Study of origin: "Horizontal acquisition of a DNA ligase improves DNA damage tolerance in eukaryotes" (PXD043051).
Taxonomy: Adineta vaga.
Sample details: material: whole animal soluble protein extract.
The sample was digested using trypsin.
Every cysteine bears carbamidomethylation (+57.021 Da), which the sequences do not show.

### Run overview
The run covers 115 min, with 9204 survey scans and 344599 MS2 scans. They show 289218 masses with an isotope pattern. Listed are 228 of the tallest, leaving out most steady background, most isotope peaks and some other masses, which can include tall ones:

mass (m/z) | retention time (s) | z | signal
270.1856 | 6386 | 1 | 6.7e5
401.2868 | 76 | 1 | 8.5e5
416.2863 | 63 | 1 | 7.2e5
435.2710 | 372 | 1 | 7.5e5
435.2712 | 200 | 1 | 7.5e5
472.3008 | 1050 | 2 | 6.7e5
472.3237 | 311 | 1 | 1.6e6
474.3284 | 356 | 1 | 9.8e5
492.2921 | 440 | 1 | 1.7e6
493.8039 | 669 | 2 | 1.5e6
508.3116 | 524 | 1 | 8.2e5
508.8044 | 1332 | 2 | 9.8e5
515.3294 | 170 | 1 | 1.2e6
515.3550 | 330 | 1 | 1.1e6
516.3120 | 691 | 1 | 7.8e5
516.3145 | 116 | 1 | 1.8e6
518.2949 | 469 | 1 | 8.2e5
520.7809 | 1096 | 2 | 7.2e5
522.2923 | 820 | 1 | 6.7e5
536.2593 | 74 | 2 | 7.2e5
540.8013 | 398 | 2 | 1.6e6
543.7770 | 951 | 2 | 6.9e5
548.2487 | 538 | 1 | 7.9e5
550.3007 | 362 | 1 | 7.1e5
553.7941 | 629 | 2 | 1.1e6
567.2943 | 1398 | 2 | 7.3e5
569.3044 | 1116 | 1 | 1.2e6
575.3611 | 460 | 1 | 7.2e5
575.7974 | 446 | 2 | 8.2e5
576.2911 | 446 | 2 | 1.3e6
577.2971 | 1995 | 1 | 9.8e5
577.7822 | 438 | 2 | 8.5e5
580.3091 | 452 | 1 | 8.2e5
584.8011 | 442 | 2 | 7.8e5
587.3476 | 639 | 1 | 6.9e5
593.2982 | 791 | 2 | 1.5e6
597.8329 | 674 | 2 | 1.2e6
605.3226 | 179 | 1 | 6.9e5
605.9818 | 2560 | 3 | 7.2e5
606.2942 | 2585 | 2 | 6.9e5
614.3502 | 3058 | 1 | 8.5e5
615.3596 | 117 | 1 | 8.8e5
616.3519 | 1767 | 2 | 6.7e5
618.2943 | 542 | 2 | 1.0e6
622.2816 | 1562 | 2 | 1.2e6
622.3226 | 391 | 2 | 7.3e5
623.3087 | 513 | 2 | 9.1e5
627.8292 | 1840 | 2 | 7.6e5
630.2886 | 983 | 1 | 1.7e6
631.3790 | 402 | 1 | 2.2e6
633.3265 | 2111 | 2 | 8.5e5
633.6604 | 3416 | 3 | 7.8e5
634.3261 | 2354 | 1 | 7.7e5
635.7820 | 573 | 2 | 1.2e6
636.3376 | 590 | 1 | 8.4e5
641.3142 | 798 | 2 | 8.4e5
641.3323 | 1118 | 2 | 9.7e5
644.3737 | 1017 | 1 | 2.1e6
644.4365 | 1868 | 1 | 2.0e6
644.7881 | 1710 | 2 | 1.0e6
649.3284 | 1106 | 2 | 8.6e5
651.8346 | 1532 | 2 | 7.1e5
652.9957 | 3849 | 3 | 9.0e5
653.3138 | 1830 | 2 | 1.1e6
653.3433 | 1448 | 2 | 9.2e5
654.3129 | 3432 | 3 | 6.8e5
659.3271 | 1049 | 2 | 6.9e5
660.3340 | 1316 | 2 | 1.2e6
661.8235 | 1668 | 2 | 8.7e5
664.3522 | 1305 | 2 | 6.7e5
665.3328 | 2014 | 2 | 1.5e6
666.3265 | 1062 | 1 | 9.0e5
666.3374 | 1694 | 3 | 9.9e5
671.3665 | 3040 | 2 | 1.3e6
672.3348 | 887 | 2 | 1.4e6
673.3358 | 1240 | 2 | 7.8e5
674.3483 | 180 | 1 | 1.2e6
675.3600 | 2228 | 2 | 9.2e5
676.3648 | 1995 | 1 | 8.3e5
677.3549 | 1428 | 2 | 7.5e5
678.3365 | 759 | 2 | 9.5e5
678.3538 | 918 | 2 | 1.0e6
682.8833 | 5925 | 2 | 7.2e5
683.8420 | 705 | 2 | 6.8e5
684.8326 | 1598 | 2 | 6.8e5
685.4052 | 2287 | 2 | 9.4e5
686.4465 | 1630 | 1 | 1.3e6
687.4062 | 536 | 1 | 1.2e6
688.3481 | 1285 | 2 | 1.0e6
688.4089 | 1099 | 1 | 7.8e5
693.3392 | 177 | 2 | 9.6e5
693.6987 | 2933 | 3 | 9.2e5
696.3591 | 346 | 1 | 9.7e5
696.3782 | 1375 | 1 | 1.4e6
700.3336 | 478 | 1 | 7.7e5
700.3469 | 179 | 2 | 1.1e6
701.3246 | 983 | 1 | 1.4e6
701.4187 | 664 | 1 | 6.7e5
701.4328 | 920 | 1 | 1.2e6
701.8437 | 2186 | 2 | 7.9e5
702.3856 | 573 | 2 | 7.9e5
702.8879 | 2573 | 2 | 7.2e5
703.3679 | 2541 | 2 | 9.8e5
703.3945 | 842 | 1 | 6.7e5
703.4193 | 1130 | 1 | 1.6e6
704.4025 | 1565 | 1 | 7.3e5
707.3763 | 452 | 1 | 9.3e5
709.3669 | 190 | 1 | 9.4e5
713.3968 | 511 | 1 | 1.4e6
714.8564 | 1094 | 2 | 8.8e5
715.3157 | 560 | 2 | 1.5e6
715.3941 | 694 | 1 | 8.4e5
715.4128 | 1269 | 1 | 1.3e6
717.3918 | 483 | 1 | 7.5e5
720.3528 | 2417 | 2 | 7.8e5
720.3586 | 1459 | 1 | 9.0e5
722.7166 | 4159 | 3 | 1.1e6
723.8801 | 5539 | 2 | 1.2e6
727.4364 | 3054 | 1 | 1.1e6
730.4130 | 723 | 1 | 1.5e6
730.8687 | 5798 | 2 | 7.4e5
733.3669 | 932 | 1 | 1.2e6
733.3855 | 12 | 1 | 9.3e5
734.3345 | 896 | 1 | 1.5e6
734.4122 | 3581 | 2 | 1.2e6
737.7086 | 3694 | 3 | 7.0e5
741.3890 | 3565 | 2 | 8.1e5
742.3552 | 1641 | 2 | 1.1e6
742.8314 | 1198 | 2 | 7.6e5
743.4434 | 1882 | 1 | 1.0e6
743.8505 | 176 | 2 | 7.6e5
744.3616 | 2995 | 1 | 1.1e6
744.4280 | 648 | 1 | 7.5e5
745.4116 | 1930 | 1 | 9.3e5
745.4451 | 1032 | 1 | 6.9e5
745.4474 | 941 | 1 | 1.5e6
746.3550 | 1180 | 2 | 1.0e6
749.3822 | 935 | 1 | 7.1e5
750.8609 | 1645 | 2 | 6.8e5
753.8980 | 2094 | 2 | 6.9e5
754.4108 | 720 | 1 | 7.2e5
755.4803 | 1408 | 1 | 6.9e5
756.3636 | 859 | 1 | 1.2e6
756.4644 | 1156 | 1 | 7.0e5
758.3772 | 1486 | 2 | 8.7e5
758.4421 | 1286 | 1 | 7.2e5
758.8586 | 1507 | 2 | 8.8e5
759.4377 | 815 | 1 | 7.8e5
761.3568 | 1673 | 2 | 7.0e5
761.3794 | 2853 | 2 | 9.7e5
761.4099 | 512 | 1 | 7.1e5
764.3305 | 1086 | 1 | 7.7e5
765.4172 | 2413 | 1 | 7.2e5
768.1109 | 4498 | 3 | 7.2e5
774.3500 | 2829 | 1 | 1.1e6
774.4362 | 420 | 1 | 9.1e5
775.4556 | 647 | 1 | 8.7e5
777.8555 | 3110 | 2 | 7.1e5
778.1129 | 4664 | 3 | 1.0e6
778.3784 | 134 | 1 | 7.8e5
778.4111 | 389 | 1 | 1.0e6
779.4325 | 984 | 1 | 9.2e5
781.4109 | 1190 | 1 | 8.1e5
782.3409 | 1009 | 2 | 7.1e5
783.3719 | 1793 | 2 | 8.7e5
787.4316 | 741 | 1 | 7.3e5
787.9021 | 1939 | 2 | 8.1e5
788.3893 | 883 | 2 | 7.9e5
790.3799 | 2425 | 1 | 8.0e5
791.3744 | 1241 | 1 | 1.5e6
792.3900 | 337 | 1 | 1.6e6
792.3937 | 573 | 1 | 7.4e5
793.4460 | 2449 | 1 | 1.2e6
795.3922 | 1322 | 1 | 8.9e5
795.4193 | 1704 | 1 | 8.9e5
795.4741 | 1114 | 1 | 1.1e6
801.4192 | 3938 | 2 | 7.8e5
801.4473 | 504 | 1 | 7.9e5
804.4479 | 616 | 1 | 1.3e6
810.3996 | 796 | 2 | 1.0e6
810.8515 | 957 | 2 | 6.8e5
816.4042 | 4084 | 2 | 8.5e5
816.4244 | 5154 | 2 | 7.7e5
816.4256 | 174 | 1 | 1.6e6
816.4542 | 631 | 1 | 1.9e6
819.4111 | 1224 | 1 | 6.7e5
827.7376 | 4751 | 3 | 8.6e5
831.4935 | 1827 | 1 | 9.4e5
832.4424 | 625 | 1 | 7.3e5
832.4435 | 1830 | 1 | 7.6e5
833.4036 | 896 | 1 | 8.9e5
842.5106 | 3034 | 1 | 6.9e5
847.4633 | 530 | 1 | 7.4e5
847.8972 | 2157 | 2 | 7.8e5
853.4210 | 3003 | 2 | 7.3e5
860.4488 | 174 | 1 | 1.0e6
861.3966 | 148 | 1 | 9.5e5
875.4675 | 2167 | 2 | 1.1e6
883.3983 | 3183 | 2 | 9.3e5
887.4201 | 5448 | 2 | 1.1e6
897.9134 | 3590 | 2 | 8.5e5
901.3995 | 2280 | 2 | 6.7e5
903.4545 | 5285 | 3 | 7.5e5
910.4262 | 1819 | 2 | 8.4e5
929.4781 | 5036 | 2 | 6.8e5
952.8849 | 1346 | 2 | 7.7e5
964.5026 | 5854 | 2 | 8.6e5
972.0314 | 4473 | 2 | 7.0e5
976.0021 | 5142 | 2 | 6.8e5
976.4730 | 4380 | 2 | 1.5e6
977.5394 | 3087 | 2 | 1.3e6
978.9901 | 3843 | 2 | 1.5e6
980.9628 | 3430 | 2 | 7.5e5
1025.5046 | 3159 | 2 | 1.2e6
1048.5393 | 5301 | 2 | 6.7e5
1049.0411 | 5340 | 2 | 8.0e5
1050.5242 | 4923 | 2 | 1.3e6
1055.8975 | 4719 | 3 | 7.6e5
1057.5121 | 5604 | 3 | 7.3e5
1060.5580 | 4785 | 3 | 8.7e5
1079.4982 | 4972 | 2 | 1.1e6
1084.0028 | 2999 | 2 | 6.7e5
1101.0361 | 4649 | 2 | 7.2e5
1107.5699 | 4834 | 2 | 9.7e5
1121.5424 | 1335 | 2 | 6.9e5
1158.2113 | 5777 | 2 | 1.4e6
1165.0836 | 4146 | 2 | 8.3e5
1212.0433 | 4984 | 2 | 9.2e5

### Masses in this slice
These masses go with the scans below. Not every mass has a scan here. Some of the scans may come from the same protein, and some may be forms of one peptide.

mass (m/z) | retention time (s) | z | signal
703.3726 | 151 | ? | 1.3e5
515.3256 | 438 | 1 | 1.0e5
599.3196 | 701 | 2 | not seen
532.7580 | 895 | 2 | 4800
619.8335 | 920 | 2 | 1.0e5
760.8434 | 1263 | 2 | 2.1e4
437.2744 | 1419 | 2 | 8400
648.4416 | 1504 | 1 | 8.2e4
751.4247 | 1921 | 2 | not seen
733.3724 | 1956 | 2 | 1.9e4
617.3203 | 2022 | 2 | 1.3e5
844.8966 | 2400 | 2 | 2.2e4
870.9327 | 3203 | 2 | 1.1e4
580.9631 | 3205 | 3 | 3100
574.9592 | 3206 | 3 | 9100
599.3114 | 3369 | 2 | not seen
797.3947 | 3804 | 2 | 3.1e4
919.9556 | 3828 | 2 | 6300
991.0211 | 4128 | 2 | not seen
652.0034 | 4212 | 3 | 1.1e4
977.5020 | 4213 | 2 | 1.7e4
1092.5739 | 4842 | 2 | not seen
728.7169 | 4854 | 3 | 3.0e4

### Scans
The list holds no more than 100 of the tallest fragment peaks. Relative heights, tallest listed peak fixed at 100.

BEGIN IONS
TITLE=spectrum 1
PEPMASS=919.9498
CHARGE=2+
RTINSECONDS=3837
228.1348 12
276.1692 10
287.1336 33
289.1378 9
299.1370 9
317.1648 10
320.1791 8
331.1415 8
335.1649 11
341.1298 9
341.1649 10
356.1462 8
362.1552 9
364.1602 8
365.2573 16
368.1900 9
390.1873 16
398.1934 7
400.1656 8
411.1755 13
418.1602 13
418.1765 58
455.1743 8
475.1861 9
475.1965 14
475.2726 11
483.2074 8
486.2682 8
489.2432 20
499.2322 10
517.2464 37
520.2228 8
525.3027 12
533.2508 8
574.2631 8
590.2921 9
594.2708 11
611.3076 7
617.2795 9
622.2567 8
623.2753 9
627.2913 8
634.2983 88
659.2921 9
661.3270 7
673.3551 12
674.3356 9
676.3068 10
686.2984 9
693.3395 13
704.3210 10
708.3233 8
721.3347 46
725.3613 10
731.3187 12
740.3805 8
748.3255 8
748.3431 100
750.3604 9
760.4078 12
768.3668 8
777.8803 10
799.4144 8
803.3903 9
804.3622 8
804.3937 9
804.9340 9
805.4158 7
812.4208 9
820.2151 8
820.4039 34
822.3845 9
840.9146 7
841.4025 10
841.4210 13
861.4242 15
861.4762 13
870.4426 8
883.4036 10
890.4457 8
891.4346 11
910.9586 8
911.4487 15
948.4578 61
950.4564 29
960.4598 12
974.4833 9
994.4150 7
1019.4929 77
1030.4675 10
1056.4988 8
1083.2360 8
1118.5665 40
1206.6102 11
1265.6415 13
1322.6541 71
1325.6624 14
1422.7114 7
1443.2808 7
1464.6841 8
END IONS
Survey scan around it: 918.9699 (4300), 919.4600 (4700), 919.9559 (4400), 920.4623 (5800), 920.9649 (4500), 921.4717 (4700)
Ions assigned:
mz,ion
228.1348,internal-IN
276.1692,y2
287.1336,b3
331.1415,internal-AQM
400.1656,b4-H2O
418.1765,b4
499.2322,b5-H2O
517.2464,b5
520.2228,y4-NH3
574.2631,b6
617.2795,y5-NH3
634.2983,y5
693.3395,a7
721.3347,b7
731.3187,y6-NH3
748.3431,y6
768.3668,y14-NH3^2
820.4039,b8
840.9146,y15^2
841.4210,y15^2 13C
861.4242,y7
891.4346,b9
948.4578,y8
960.4598,b10-H2O
1019.4929,y9
1118.5665,y10
1265.6415,y11
1322.6541,y12
Plausible peptides:
- SAQMVGFVASINPTCTR (0.99)
From: Uncharacterized protein (XAT740_LOCUS27682, A0A815BZH5, Adineta ricciae)

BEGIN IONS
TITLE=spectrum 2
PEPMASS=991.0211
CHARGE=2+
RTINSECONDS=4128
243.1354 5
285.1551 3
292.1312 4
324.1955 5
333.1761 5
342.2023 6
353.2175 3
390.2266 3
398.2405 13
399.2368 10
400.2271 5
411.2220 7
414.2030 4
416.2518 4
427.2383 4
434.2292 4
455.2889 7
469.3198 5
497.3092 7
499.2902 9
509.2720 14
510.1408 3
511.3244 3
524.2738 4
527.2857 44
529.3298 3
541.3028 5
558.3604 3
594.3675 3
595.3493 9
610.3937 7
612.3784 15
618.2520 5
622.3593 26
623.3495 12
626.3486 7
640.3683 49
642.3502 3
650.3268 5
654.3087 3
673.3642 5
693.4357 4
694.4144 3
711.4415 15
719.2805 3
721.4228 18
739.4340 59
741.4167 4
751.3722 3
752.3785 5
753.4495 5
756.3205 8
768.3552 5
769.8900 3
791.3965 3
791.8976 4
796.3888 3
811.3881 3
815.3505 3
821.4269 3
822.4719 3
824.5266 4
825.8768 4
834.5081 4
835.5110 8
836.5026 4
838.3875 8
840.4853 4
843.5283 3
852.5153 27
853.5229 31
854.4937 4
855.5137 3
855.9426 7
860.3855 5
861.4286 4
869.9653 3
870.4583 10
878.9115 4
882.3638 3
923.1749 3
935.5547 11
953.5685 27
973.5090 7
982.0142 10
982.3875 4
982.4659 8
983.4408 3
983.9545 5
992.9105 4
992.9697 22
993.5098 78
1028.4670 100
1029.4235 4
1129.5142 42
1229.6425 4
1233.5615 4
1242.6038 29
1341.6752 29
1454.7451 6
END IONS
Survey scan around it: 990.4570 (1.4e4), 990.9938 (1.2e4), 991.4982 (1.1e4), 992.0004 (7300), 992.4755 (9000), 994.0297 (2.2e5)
Ions assigned:
mz,ion
243.1354,b2
285.1551,internal-VGQ
324.1955,b3-H2O
342.2023,b3
398.2405,internal-LVGQ
411.2220,y3
499.2902,a5
509.2720,b5-H2O
527.2857,b5
618.2520,internal-PYNNE
622.3593,b6-H2O
623.3495,b6-NH3
640.3683,b6
654.3087,y5
711.4415,a7
721.4228,b7-H2O
739.4340,b7
768.3552,y6
791.8976,y13^2
824.5266,a8
834.5081,b8-H2O
852.5153,b8
861.4286,y15-NH3^2
869.9653,y15^2
935.5547,b9-H2O
953.5685,b9
982.0142,parent-H2O^2
1028.4670,y8
1129.5142,y9
1242.6038,y10
1341.6752,y11
1454.7451,y12
Plausible peptides:
- ELVGQIVLTPYNNETYK (0.99)
From: Uncharacterized protein (XAT740_LOCUS27682, A0A815BZH5, Adineta ricciae)

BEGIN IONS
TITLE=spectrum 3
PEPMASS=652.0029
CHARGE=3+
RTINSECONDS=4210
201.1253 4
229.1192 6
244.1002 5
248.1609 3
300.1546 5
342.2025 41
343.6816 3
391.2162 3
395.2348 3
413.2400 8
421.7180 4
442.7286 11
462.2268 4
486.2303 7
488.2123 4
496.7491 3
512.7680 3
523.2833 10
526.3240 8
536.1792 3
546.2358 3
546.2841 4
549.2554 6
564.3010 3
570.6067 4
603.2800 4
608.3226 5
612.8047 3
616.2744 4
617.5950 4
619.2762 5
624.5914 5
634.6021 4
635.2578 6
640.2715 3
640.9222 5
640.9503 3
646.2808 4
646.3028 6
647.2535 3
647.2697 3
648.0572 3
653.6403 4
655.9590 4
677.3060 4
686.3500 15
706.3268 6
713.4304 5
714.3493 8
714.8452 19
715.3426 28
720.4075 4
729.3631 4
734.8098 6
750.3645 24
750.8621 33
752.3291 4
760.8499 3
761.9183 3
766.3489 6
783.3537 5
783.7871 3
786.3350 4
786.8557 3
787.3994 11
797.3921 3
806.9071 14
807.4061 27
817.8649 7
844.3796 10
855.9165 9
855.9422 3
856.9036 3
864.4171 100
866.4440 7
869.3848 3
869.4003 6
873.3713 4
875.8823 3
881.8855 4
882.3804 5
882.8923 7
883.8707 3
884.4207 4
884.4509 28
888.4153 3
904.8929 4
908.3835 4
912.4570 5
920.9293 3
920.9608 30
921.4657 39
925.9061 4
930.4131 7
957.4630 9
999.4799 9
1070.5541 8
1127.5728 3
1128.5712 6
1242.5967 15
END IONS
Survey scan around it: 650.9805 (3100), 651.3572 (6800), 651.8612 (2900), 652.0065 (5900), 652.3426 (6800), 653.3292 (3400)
Ions assigned: none
Plausible peptides: none found

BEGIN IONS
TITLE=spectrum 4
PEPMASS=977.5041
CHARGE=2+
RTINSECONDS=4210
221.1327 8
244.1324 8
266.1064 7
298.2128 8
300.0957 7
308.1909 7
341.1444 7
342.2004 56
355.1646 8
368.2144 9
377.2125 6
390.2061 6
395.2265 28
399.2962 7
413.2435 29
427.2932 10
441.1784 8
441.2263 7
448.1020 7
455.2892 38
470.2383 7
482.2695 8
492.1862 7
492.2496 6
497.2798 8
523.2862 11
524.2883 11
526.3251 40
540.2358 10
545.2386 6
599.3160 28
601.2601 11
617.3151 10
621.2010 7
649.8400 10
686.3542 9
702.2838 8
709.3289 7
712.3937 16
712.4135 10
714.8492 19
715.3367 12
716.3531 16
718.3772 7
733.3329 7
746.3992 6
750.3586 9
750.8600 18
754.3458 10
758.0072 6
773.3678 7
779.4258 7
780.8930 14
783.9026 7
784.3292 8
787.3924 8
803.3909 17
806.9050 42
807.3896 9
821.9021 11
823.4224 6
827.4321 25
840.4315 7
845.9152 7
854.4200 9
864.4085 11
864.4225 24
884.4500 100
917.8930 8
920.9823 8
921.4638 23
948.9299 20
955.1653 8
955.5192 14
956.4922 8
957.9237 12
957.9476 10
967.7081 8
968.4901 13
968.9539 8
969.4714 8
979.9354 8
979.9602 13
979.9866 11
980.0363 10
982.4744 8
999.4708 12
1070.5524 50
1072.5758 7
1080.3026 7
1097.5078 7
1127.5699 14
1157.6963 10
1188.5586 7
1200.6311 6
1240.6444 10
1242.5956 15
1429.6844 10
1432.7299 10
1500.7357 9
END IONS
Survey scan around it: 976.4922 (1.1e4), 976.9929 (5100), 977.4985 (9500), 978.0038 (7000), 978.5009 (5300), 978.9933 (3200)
Ions assigned: none
Plausible peptides: no confident match

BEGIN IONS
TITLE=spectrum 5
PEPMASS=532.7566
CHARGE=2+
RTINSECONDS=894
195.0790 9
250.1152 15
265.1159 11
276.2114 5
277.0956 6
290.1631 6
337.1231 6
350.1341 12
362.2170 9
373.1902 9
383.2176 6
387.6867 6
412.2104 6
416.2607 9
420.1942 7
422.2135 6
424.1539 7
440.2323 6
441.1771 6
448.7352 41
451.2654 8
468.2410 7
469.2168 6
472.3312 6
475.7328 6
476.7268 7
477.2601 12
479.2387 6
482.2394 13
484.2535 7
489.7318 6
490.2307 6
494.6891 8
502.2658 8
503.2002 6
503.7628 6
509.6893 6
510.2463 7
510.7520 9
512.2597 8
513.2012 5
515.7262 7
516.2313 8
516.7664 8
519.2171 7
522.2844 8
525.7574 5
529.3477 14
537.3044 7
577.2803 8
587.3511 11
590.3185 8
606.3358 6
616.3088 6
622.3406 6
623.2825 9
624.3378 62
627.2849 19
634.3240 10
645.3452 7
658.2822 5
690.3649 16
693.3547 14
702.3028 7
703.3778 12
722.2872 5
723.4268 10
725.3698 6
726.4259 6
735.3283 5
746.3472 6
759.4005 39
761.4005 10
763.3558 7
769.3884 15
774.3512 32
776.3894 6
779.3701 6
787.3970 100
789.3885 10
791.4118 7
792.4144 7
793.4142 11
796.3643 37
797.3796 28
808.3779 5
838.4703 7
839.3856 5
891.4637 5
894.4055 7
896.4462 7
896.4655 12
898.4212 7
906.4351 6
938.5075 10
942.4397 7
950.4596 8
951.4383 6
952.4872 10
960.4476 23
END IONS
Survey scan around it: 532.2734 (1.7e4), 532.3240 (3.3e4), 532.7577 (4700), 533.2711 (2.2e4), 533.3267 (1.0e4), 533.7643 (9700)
Ions assigned:
mz,ion
250.1152,a2
350.1341,internal-SFD
424.1539,b3-NH3
441.1771,b3
475.7328,y7^2
513.2012,internal-YSFD
537.3044,y4
624.3378,y5
769.3884,y6-H2O
787.3970,y6
950.4596,y7
Plausible peptides:
- NYYSFDKK (0.55)
From: Uncharacterized protein (XAT740_LOCUS27682, A0A815BZH5, Adineta ricciae), if the peptide is right

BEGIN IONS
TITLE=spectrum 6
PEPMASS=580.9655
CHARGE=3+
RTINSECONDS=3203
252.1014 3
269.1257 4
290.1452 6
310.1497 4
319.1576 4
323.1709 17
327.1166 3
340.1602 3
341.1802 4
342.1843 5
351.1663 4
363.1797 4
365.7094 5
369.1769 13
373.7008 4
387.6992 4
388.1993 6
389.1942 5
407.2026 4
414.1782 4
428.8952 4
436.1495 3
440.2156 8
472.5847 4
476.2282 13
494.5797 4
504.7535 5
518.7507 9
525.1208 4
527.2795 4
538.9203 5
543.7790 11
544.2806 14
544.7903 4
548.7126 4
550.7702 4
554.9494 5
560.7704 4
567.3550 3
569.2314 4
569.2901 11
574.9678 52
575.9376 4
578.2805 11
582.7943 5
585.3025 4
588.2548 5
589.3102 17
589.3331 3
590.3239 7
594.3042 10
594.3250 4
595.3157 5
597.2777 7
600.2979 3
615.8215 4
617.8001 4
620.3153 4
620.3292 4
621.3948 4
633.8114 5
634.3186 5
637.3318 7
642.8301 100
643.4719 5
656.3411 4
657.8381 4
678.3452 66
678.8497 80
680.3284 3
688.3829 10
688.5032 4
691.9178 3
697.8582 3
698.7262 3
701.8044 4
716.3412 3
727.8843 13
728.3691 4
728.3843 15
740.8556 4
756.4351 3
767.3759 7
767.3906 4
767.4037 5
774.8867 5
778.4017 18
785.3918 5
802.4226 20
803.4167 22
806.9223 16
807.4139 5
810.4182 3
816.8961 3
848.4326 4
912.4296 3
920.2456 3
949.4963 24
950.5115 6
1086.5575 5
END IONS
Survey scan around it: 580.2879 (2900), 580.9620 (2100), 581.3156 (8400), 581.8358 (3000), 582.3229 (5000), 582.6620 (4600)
Ions assigned:
mz,ion
269.1257,b3-H2O
290.1452,y2
369.1769,b4-NH3
387.6992,b8-H2O^2
407.2026,internal-APTH
440.2156,b5-NH3
476.2282,y3
518.7507,b10-NH3^2
543.7790,y8^2
544.2806,y8^2 13C
574.9678,parent-H2O^3
585.3025,y9-H2O^2
589.3102,y4
594.3042,y9^2
597.2777,internal-PTHFN
634.3186,y10-NH3^2
637.3318,b7-H2O
642.8301,y10^2
678.3452,y11^2
678.8497,y11^2 13C
688.3829,y5
727.8843,y12^2
728.3843,y12^2 13C
774.8867,b14-H2O^2
778.4017,y13^2
785.3918,y6-NH3
802.4226,y6
806.9223,y14^2
949.4963,y7
1086.5575,y8
Plausible peptides:
- QGTVAPTHFNVIWDR (0.99)
From: Uncharacterized protein (XAT740_LOCUS27682, A0A815BZH5, Adineta ricciae)

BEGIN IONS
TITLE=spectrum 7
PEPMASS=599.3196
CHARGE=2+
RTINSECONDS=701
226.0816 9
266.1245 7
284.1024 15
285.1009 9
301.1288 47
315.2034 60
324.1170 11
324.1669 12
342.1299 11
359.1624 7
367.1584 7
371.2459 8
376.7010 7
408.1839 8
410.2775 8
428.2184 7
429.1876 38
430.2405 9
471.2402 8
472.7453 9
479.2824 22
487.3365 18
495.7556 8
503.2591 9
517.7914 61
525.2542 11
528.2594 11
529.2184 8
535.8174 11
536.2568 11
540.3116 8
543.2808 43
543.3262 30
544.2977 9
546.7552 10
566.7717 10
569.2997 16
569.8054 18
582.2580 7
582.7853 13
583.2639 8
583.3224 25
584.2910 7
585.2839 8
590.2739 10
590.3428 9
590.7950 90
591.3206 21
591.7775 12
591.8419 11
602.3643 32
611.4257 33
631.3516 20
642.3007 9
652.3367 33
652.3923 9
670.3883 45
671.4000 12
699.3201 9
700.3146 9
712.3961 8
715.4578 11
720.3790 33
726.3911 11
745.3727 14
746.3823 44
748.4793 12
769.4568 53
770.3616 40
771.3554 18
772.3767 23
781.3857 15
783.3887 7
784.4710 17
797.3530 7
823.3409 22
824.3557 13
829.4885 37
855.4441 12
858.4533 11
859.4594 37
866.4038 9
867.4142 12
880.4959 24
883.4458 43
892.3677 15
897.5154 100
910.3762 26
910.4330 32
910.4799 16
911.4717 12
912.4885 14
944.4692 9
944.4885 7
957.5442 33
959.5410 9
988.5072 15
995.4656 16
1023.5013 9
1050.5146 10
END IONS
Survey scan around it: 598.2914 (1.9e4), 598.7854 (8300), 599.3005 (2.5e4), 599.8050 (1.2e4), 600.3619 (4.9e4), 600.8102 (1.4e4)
Ions assigned:
mz,ion
301.1288,b2
315.2034,y3
410.2775,y4-H2O
429.1876,b3
517.7914,y10^2
528.2594,b4
642.3007,b5
670.3883,y7
699.3201,b6
769.4568,y8
770.3616,b7
855.4441,a8
880.4959,y9-NH3
883.4458,b8
897.5154,y9
Plausible peptides:
- YHQVNGALPAK (0.99)
From: Uncharacterized protein (XAT740_LOCUS27682, A0A815BZH5, Adineta ricciae)

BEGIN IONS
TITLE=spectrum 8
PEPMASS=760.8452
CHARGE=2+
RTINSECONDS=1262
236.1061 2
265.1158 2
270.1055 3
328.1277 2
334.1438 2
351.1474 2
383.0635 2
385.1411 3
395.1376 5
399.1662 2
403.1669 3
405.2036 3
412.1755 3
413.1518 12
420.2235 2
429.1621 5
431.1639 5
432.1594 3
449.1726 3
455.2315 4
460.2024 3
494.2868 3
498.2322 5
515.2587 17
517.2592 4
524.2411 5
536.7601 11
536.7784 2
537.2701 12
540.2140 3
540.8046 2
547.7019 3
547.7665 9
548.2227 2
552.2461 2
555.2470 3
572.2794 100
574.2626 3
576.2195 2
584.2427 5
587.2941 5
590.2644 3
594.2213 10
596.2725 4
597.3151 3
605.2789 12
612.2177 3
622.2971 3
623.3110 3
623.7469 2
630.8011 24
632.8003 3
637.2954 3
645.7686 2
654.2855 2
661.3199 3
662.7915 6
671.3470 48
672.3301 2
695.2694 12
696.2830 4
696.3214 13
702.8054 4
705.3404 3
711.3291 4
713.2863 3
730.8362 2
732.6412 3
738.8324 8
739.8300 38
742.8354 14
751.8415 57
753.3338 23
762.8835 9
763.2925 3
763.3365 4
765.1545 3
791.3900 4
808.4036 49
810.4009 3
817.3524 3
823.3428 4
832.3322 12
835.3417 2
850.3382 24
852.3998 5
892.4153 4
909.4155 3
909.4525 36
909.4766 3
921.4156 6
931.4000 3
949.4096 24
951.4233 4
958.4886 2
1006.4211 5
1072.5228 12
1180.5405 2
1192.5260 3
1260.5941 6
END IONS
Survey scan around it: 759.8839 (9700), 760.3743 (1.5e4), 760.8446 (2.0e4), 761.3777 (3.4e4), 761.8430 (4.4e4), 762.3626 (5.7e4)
Ions assigned:
mz,ion
431.1639,b4-H2O
449.1726,b4
455.2315,y8^2
498.2322,y4-NH3
515.2587,y4
536.7601,y9^2
552.2461,b10^2
555.2470,y5-NH3
572.2794,y5
587.2941,y10^2
594.2213,b5-H2O
622.2971,y11-NH3^2
630.8011,y11^2
671.3470,y6
695.2694,b6-H2O
696.3214,y12^2
713.2863,b6
751.8415,parent-H2O^2
791.3900,y7-NH3
808.4036,y7
832.3322,b7-H2O
850.3382,b7
892.4153,y8-NH3
909.4525,y8
921.4156,a8
931.4000,b8-H2O
949.4096,b8
1006.4211,b9
1072.5228,y9
1260.5941,y11
Plausible peptides:
- EMSTYTHVGPNER (0.99)
From: Uncharacterized protein (XAT740_LOCUS27682, A0A815BZH5, Adineta ricciae)

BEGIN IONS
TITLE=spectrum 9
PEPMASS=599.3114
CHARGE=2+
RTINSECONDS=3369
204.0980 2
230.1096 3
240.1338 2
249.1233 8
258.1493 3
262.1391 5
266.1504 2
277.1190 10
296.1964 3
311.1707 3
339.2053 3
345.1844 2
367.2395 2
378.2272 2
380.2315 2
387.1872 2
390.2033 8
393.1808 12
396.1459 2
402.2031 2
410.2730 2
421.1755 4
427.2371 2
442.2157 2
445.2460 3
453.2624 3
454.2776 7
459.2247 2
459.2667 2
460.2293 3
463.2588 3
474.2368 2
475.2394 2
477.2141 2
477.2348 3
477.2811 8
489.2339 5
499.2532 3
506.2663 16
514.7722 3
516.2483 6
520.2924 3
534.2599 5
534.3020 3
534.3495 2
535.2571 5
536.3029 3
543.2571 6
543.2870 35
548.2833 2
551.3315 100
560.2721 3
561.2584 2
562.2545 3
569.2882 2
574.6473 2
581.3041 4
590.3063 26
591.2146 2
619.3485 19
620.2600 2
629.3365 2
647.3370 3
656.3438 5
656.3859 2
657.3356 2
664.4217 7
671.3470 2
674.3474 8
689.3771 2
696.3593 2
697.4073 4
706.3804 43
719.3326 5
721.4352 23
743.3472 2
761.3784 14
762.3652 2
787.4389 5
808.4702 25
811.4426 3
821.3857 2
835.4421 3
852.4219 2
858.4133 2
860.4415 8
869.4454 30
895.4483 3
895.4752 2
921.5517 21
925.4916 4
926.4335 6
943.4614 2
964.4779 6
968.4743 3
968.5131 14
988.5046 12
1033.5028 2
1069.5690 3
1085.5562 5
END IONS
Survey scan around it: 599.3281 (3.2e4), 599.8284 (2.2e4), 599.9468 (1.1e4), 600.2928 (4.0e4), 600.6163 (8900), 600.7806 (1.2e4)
Ions assigned:
mz,ion
262.1391,y2
311.1707,b3-H2O
345.1844,y6-NH3^2
393.1808,y3
445.2460,internal-SILM
463.2588,internal-VYSI
474.2368,b4-H2O
489.2339,y4-NH3
506.2663,y4
562.2545,b5-NH3
590.3063,parent-H2O^2
619.3485,y5
674.3474,b6-H2O
706.3804,y6
787.4389,b7-H2O
852.4219,y7-NH3
869.4454,y7
968.5131,y8
1033.5028,b9-H2O
1069.5690,y9
Plausible peptides:
- QTVYSILMDK (0.99)
From: Uncharacterized protein (XAT740_LOCUS27682, A0A815BZH5, Adineta ricciae)

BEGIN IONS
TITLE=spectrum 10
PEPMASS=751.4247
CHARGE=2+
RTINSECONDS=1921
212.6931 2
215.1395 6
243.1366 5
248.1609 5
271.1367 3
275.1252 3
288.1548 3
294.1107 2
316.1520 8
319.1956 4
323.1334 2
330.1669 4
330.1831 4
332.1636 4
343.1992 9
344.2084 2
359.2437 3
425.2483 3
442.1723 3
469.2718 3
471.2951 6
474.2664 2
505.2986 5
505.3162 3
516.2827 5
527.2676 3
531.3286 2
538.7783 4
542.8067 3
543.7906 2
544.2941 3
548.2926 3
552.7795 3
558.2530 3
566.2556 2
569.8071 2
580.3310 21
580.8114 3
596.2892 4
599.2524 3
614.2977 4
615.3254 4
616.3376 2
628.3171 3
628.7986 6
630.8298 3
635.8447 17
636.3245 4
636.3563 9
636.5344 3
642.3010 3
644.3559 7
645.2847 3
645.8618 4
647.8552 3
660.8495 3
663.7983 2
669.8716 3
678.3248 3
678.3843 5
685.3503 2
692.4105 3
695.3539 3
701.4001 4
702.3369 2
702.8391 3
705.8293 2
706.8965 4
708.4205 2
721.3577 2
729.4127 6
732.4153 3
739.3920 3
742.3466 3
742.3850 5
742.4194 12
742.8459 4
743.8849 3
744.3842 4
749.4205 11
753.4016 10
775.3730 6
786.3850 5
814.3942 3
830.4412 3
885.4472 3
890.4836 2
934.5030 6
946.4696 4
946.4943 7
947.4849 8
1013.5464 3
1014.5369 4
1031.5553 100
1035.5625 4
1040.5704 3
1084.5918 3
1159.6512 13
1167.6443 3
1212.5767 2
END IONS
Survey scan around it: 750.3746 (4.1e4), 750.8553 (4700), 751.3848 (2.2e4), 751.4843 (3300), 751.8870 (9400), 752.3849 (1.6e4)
Ions assigned:
mz,ion
215.1395,b2
248.1609,y2
319.1956,y3
332.1636,internal-LMS
343.1992,b3
425.2483,b8-NH3^2
471.2951,b4
505.2986,y5
516.2827,y10^2
527.2676,internal-PGQLM
580.3310,y11^2
614.2977,internal-PGQLMS
635.8447,y12-NH3^2
644.3559,y12^2
742.4194,parent-H2O^2
749.4205,y7
934.5030,y9
1013.5464,y10-H2O
1014.5369,y10-NH3
1031.5553,y10
1084.5918,b10
1159.6512,y11
Plausible peptides:
- TLQKPGQLMSVATK (0.99)
From: Uncharacterized protein (XAT740_LOCUS27682, A0A815BZH5, Adineta ricciae)

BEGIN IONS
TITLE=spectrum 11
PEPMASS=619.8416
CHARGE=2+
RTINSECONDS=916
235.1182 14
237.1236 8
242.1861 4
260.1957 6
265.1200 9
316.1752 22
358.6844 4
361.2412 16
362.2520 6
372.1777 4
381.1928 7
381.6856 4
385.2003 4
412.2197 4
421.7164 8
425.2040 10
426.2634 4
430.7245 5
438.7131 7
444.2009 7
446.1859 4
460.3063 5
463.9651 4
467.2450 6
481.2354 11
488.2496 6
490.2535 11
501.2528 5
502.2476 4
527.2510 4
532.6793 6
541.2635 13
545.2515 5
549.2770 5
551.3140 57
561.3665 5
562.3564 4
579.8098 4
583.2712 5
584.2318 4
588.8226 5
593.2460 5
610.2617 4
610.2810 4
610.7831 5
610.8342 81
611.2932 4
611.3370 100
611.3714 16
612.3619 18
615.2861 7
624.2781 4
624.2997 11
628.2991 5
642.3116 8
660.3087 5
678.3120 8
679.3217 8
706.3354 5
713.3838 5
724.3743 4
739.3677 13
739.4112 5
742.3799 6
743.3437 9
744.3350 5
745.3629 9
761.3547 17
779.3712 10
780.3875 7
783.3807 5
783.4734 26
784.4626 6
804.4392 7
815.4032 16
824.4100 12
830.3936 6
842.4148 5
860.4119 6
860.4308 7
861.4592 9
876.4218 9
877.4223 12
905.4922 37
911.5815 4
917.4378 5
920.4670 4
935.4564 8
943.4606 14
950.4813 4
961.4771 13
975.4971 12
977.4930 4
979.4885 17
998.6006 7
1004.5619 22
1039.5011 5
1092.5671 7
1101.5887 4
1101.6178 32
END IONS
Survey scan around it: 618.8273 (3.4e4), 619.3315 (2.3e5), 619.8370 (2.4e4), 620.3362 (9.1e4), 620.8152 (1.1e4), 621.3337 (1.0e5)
Ions assigned:
mz,ion
235.1182,b2
242.1861,y2-H2O
260.1957,y2
316.1752,b3-H2O
361.2412,y3
412.2197,internal-PVTN
430.7245,b8-H2O^2
446.1859,internal-TNET
460.3063,y4
481.2354,b9-H2O^2
490.2535,b9^2
541.2635,internal-PVTNE
549.2770,b5
551.3140,y10^2
561.3665,y5
610.8342,parent-H2O^2
611.3370,parent-NH3^2
642.3116,internal-PVTNET
660.3087,b6-H2O
678.3120,b6
761.3547,b7-H2O
779.3712,b7
804.4392,y7
860.4308,b8-H2O
905.4922,y8
961.4771,b9-H2O
979.4885,b9
1004.5619,y9
1092.5671,b10
1101.6178,y10
Plausible peptides:
- HPVTNETVTIK (0.99)
From: Uncharacterized protein (XAT740_LOCUS27682, A0A815BZH5, Adineta ricciae)

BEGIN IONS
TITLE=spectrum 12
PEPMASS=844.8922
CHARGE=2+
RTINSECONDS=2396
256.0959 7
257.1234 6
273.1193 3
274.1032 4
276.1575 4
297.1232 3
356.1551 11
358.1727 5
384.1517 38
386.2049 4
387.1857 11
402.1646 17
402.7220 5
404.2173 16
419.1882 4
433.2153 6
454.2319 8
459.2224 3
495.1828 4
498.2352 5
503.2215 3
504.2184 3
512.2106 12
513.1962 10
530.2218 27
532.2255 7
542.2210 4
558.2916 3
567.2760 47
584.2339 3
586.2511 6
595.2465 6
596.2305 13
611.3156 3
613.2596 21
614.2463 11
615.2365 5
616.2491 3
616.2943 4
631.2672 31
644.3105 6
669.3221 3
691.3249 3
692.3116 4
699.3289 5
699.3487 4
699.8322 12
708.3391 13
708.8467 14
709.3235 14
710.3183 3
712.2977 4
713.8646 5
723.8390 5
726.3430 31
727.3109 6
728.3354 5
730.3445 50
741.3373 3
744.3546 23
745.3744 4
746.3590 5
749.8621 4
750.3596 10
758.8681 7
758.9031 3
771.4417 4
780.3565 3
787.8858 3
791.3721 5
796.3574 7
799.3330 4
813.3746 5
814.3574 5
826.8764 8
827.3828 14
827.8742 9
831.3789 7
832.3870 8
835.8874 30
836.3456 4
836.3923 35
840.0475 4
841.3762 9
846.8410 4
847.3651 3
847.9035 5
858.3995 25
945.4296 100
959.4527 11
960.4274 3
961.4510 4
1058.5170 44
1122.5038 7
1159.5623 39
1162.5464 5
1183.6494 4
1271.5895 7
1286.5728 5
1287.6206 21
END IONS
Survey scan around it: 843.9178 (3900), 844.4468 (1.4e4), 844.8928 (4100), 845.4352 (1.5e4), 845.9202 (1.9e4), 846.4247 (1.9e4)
Ions assigned:
mz,ion
256.0959,b3-H2O
257.1234,internal-QQ
274.1032,b3
276.1575,y2
358.1727,internal-TQQ
384.1517,b4-H2O
386.2049,y3-H2O
387.1857,y3-NH3
402.1646,b4
404.2173,y3
459.2224,internal-TQQT
512.2106,b5-H2O
513.1962,b5-NH3
530.2218,b5
542.2210,internal-SQYY
567.2760,y4
584.2339,internal-YYQE
613.2596,b6-H2O
614.2463,b6-NH3
631.2672,b6
644.3105,y10^2
699.3289,y11-H2O^2
699.8322,y11-NH3^2
708.3391,y11^2
708.8467,y11^2 13C
726.3430,b7-H2O
730.3445,y5
744.3546,b7
749.8621,y12-H2O^2
750.3596,y12-NH3^2
758.8681,y12^2
813.3746,b8-H2O
814.3574,b8-NH3
831.3789,b8
835.8874,parent-H2O^2
836.3923,parent-H2O^2 13C
841.3762,y6-NH3
858.3995,y6
945.4296,y7
959.4527,b9
1058.5170,y8
1122.5038,b10
1159.5623,y9
1287.6206,y10
Plausible peptides:
- DGTQQTLSQYYQEK (0.99)
From: Uncharacterized protein (XAT740_LOCUS27682, A0A815BZH5, Adineta ricciae)

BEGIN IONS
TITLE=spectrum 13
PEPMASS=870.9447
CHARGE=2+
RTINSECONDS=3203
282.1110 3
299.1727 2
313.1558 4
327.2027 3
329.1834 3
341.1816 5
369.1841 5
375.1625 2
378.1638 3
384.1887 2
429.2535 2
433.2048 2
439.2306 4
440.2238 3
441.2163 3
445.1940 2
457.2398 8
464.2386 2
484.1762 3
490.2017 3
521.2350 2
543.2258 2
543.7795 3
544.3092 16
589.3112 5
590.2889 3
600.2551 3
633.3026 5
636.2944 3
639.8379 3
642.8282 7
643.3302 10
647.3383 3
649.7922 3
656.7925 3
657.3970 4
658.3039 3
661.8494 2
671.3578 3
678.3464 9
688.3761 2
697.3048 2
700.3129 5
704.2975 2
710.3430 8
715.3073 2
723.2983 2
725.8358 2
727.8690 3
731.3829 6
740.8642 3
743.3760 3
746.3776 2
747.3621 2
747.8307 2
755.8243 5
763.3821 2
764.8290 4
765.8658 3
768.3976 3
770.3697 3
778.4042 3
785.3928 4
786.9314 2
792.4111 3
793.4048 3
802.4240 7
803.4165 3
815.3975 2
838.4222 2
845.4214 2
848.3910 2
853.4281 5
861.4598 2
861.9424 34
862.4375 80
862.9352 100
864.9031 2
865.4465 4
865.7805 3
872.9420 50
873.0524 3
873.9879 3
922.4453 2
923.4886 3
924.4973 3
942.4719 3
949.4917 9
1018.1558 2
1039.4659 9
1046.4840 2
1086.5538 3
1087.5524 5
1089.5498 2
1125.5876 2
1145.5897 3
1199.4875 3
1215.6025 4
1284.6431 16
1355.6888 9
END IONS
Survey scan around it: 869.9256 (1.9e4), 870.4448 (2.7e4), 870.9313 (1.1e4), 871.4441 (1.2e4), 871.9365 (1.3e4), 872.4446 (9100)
The same neutral mass as scan 6, at another charge and at about the same time. The peaks in common include scan 6's y5, y6, y7, y8, y8^2, y10^2, y11^2 and y13^2.
Ions assigned:
mz,ion
327.2027,internal-NVI
329.1834,internal-GTVA
369.1841,b4-NH3
439.2306,b5-H2O
457.2398,b5
543.7795,y8^2
589.3112,y4
642.8282,y10^2
643.3302,y10^2 13C
671.3578,y5-NH3
678.3464,y11^2
688.3761,y5
778.4042,y13^2
785.3928,y6-NH3
792.4111,b8
802.4240,y6
861.9424,parent-H2O^2
862.4375,parent-NH3^2
862.9352,parent-NH3^2 13C
922.4453,b9-NH3
949.4917,y7
1086.5538,y8
1284.6431,y10
1355.6888,y11
Plausible peptides:
- QGTVAPTHFNVIWDR (0.99)
From: Uncharacterized protein (XAT740_LOCUS27682, A0A815BZH5, Adineta ricciae)

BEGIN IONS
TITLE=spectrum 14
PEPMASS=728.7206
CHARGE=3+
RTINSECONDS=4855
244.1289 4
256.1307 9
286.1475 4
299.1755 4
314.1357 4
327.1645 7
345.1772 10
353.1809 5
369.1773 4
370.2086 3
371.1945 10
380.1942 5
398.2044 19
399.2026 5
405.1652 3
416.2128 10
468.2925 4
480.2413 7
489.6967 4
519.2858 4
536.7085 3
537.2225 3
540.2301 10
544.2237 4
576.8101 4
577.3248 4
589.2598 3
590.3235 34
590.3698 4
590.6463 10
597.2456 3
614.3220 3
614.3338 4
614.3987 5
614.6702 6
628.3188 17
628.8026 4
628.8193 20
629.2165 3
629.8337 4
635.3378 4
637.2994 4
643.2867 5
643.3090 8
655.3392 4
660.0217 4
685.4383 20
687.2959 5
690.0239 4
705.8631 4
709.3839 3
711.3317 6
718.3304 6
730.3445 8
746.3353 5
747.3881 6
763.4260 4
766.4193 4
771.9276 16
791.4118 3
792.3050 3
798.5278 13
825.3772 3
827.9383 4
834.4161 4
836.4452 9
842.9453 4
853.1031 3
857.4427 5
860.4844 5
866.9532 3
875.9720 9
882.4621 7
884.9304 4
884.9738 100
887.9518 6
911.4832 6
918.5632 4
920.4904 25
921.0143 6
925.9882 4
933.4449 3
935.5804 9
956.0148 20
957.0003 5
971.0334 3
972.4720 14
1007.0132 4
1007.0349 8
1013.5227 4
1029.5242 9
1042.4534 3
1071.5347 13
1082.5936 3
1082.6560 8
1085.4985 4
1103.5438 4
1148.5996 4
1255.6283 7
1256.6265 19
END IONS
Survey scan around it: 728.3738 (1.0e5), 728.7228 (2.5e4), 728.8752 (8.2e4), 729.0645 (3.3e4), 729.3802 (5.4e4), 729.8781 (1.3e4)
Ions assigned:
mz,ion
244.1289,internal-ATA
256.1307,b3-H2O
314.1357,internal-PES
327.1645,b4-H2O
345.1772,b4
369.1773,internal-AAPE
398.2044,b5-H2O
416.2128,b5
468.2925,y8^2
540.2301,internal-PESPE
614.3987,y5
685.4383,y6
687.2959,internal-PESPEF
711.3317,b8-H2O
771.9276,y13^2
798.5278,y7
827.9383,y14-NH3^2
836.4452,y14^2
875.9720,y15-H2O^2
884.9738,y15^2
911.4832,y16-H2O^2
918.5632,y8-NH3
920.4904,y16^2
935.5804,y8
956.0148,y17^2
1082.6560,y9
Plausible peptides:
- TATAAPESPEFFHLANLIVR (0.99)
From: Uncharacterized protein (XAT740_LOCUS27682, A0A815BZH5, Adineta ricciae)

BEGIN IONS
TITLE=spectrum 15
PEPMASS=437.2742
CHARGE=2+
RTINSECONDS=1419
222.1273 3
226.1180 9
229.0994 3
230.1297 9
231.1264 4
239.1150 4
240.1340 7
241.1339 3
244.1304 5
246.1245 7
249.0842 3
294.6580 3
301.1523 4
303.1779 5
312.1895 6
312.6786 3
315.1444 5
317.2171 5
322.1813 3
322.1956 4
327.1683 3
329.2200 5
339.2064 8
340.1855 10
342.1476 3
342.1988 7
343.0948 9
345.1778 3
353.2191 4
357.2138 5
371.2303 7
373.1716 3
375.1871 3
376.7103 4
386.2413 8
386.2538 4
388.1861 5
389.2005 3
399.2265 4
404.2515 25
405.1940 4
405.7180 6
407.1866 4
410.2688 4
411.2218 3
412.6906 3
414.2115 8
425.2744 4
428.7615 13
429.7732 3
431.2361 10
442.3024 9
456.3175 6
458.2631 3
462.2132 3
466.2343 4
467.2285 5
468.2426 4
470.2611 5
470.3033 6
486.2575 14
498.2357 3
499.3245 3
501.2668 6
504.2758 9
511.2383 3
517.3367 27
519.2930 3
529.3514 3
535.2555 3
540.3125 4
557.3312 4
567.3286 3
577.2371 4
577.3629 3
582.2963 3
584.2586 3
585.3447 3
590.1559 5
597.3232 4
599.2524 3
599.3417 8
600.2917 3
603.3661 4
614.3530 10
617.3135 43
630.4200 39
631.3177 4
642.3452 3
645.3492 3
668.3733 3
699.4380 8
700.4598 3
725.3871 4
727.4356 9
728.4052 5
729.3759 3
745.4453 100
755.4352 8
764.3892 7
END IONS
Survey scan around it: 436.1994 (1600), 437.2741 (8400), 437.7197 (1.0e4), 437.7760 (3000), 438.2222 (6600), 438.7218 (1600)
Ions assigned:
mz,ion
226.1180,b2-H2O
244.1304,b2
317.2171,y3
329.2200,a3
339.2064,b3-H2O
340.1855,b3-NH3
357.2138,b3
371.2303,internal-LISG
386.2413,y4-H2O
404.2515,y4
428.7615,parent-NH3^2
442.3024,a4
470.3033,b4
499.3245,y5-H2O
517.3367,y5
557.3312,b5
597.3232,b6-NH3
614.3530,b6
630.4200,y6
699.4380,a7
727.4356,b7
745.4453,y7
Plausible peptides:
- KDLISGLK (0.90)
- KDLLSGLK (0.10)
From: Uncharacterized protein (XAT740_LOCUS27682, A0A815BZH5, Adineta ricciae)

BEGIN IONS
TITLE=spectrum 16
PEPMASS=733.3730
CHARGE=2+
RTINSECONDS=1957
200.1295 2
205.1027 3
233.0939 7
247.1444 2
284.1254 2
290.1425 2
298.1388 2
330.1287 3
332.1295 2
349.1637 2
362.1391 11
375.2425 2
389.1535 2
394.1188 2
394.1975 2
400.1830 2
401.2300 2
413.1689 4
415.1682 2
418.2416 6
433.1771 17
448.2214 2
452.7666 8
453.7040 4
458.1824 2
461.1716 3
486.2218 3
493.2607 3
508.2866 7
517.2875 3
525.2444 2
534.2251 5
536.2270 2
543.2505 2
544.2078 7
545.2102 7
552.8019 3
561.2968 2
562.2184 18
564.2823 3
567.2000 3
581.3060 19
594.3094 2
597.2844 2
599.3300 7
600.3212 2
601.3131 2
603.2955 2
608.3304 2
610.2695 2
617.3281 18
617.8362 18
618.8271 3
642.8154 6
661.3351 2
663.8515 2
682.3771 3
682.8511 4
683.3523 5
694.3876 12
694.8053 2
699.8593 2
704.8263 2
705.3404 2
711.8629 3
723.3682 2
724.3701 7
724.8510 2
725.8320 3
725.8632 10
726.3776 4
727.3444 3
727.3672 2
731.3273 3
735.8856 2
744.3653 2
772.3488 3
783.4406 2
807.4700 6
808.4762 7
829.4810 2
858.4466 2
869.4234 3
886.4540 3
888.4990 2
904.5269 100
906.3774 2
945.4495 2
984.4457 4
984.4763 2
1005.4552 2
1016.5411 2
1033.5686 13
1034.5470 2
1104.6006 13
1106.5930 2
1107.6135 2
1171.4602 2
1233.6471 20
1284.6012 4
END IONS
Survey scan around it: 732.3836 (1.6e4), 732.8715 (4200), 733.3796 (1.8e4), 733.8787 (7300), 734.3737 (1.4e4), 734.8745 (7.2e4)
Ions assigned:
mz,ion
205.1027,a2
233.0939,b2
290.1425,y2
298.1388,internal-AEP
330.1287,internal-EAE
332.1295,internal-MEA
362.1391,b3
415.1682,b4-H2O
418.2416,y3
433.1771,b4
452.7666,y7^2
461.1716,internal-MEAE
508.2866,y8-H2O^2
517.2875,y8^2
534.2251,a5
544.2078,b5-H2O
552.8019,y9^2
562.2184,b5
564.2823,y4-NH3
581.3060,y4
608.3304,y10-H2O^2
617.3281,y10^2
682.8511,y11^2
683.3523,y11^2 13C
694.3876,y5
724.3701,parent-H2O^2
724.8510,parent-NH3^2
744.3653,a7
772.3488,b7
807.4700,y6
904.5269,y7
1016.5411,y8-NH3
1033.5686,y8
1104.6006,y9
1233.6471,y10
Plausible peptides:
- TMEAEPIIYKDR (0.99)
From: Uncharacterized protein (XAT740_LOCUS27682, A0A815BZH5, Adineta ricciae)

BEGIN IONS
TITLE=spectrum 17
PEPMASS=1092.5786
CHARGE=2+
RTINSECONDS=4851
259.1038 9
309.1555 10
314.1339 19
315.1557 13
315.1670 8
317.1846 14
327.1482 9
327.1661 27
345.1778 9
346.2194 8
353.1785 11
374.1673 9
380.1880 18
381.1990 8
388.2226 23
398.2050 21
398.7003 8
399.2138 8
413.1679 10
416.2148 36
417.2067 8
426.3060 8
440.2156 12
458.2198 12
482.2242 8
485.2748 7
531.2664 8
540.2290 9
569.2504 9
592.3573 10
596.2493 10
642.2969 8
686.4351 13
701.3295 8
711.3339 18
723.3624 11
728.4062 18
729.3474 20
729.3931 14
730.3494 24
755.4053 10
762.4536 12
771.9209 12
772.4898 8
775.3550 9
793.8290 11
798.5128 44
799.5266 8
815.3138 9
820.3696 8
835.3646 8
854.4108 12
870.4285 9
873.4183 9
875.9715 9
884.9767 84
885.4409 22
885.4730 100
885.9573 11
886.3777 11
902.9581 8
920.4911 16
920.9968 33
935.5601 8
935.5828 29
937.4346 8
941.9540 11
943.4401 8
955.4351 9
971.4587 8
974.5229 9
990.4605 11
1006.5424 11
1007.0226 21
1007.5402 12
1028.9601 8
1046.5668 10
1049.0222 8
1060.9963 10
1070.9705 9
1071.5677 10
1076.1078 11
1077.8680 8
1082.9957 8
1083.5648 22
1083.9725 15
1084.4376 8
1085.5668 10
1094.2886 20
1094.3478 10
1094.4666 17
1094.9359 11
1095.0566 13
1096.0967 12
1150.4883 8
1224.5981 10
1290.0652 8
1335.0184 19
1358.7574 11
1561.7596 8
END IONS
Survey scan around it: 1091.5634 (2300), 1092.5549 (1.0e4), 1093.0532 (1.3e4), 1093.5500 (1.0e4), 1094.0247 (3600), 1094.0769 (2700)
The same neutral mass as scan 14, in a different charge state and at about the same time. The peaks in common include scan 14's b4, b5, y7, y8, y13^2, y15^2 and y16^2.
Ions assigned:
mz,ion
314.1339,internal-PES
315.1670,internal-ATAA
317.1846,a4
327.1661,b4-H2O
345.1778,b4
398.2050,b5-H2O
416.2148,b5
540.2290,internal-PESPE
642.2969,b7
711.3339,b8-H2O
728.4062,y12^2
729.3474,b8
771.9209,y13^2
798.5128,y7
875.9715,y15-H2O^2
884.9767,y15^2
885.4730,y15^2 13C
920.4911,y16^2
920.9968,y16^2 13C
935.5828,y8
937.4346,b10-H2O
955.4351,b10
1006.5424,y18^2
1083.5648,parent-H2O^2
1358.7574,y11
Plausible peptides:
- TATAAPESPEFFHLANLIVR (0.90)
From: Uncharacterized protein (XAT740_LOCUS27682, A0A815BZH5, Adineta ricciae)

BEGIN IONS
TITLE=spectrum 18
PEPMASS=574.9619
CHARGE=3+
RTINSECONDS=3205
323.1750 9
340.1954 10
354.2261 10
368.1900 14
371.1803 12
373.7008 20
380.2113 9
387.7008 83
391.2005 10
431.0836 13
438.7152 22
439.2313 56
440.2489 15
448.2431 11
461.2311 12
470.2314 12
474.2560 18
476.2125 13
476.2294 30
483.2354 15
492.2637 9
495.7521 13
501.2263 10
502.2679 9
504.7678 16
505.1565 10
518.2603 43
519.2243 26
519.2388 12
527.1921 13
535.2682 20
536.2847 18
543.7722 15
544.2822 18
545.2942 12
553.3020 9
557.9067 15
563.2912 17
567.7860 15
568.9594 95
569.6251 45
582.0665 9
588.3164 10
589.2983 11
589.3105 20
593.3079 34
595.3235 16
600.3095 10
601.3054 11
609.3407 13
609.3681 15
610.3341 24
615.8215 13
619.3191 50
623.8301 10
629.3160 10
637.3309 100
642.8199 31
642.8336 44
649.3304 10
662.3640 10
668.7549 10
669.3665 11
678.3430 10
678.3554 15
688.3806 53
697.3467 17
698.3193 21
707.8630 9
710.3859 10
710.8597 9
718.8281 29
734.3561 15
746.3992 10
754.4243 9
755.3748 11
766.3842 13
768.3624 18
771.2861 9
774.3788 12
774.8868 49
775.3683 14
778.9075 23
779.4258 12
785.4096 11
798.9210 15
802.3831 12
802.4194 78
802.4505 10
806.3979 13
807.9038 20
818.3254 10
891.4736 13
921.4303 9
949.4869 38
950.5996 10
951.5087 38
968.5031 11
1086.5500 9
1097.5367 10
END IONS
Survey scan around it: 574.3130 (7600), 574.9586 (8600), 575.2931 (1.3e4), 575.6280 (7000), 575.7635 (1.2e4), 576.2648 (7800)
Relative to scan 6, this peptide measures about 18.01 Da lighter. Shared peaks include that scan's y4, y5, y6, y7, y8, y8^2, y10^2 and y11^2.
Ions assigned:
mz,ion
368.1900,b4
387.7008,b8^2
439.2313,b5
461.2311,b9^2
476.2294,y3
483.2354,internal-PTHF
518.2603,b10^2
535.2682,y8-NH3^2
536.2847,b6
543.7722,y8^2
567.7860,b11^2
568.9594,parent-H2O^3
589.3105,y4
609.3407,a7
615.8215,b12-NH3^2
619.3191,b7-H2O
637.3309,b7
642.8336,y10^2
678.3430,y11^2
688.3806,y5
746.3992,a8
766.3842,b14-NH3^2
774.3788,b8
774.8868,b14^2
785.4096,y6-NH3
802.4194,y6
949.4869,y7
1086.5500,y8
Plausible peptides:
- QGT(-h2o)VAPTHFNVIWDR (0.85)
From: Uncharacterized protein (XAT740_LOCUS27682, A0A815BZH5, Adineta ricciae)

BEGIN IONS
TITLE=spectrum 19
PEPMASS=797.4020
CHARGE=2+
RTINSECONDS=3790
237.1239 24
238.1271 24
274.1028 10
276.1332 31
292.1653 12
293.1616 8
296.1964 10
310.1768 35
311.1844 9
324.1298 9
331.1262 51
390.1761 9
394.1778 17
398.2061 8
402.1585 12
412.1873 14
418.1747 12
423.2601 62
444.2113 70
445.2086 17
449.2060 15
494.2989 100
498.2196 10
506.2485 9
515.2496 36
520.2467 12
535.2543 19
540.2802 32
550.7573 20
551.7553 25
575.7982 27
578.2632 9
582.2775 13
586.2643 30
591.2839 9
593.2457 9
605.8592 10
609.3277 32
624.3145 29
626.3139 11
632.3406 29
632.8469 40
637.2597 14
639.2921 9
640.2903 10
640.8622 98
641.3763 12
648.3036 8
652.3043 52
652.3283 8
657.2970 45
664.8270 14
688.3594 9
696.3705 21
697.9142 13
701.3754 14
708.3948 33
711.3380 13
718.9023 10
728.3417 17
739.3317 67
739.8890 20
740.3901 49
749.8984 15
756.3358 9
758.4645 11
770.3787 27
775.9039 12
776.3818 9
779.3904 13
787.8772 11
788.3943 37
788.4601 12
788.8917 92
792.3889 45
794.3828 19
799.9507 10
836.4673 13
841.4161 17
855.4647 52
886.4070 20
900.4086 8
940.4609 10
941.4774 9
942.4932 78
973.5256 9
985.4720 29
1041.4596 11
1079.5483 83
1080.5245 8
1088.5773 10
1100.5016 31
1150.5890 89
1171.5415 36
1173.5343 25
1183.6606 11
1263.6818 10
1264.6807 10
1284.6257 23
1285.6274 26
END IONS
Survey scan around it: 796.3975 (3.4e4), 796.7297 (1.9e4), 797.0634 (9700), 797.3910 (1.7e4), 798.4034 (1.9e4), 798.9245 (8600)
Ions assigned:
mz,ion
292.1653,y2-H2O
310.1768,y2
331.1262,b3
423.2601,y3
444.2113,b4
449.2060,internal-SFVD
494.2989,y4
498.2196,b5-NH3
515.2496,b5
540.2802,y9^2
550.7573,b10^2
575.7982,y10^2
609.3277,y5
624.3145,a6
632.3406,y11^2
632.8469,y11^2 13C
652.3043,b6
696.3705,y12^2
708.3948,y6
739.3317,b7
739.8890,y13^2
788.3943,parent-H2O^2
788.8917,parent-NH3^2
855.4647,y7
886.4070,b8
942.4932,y8
985.4720,b9
1079.5483,y9
1100.5016,b10
1150.5890,y10
1171.5415,b11
1263.6818,y11
1264.6807,y11 13C
1284.6257,b12
1285.6274,b12 13C
Plausible peptides:
- DSQIAHSFVDALYK (0.99)
From: Uncharacterized protein (XAT740_LOCUS27682, A0A815BZH5, Adineta ricciae)

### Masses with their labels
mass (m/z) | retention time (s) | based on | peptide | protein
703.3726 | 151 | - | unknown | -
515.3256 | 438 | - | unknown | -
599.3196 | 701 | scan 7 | YHQVNGALPAK | Uncharacterized protein (A0A815BZH5)
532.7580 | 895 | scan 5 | NYYSFDKK (uncertain) | Uncharacterized protein (A0A815BZH5), if the peptide is right
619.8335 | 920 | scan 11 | HPVTNETVTIK | Uncharacterized protein (A0A815BZH5)
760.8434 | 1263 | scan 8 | EMSTYTHVGPNER | Uncharacterized protein (A0A815BZH5)
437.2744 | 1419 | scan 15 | KDLISGLK | Uncharacterized protein (A0A815BZH5)
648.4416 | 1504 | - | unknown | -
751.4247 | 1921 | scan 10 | TLQKPGQLMSVATK | Uncharacterized protein (A0A815BZH5)
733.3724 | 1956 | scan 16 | TMEAEPIIYKDR | Uncharacterized protein (A0A815BZH5)
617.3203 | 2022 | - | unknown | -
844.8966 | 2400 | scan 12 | DGTQQTLSQYYQEK | Uncharacterized protein (A0A815BZH5)
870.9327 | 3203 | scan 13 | QGTVAPTHFNVIWDR | Uncharacterized protein (A0A815BZH5)
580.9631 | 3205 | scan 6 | QGTVAPTHFNVIWDR | Uncharacterized protein (A0A815BZH5)
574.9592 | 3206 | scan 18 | QGT(-h2o)VAPTHFNVIWDR | Uncharacterized protein (A0A815BZH5)
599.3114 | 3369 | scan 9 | QTVYSILMDK | Uncharacterized protein (A0A815BZH5)
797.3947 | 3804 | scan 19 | DSQIAHSFVDALYK | Uncharacterized protein (A0A815BZH5)
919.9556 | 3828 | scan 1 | SAQMVGFVASINPTCTR | Uncharacterized protein (A0A815BZH5)
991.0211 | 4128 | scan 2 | ELVGQIVLTPYNNETYK | Uncharacterized protein (A0A815BZH5)
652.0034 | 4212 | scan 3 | unknown | -
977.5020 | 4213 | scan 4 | unknown | -
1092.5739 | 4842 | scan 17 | TATAAPESPEFFHLANLIVR | Uncharacterized protein (A0A815BZH5)
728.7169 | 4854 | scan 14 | TATAAPESPEFFHLANLIVR | Uncharacterized protein (A0A815BZH5)

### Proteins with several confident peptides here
- Scans 1, 2, 6, 7, 8, 9, 10, 11, 12, 13, 14, 15, 16, 17, 18 and 19: 13 peptides of Uncharacterized protein (XAT740_LOCUS27682, A0A815BZH5, Adineta ricciae). These scans cover residues 158-168, 172-191, 251-260, 277-293, 311-324, 383-395, 434-445, 482-495, 569-582, 620-636, 648-655, 665-675 and 768-782 of its 843 residues. Scan 5 may belong here too.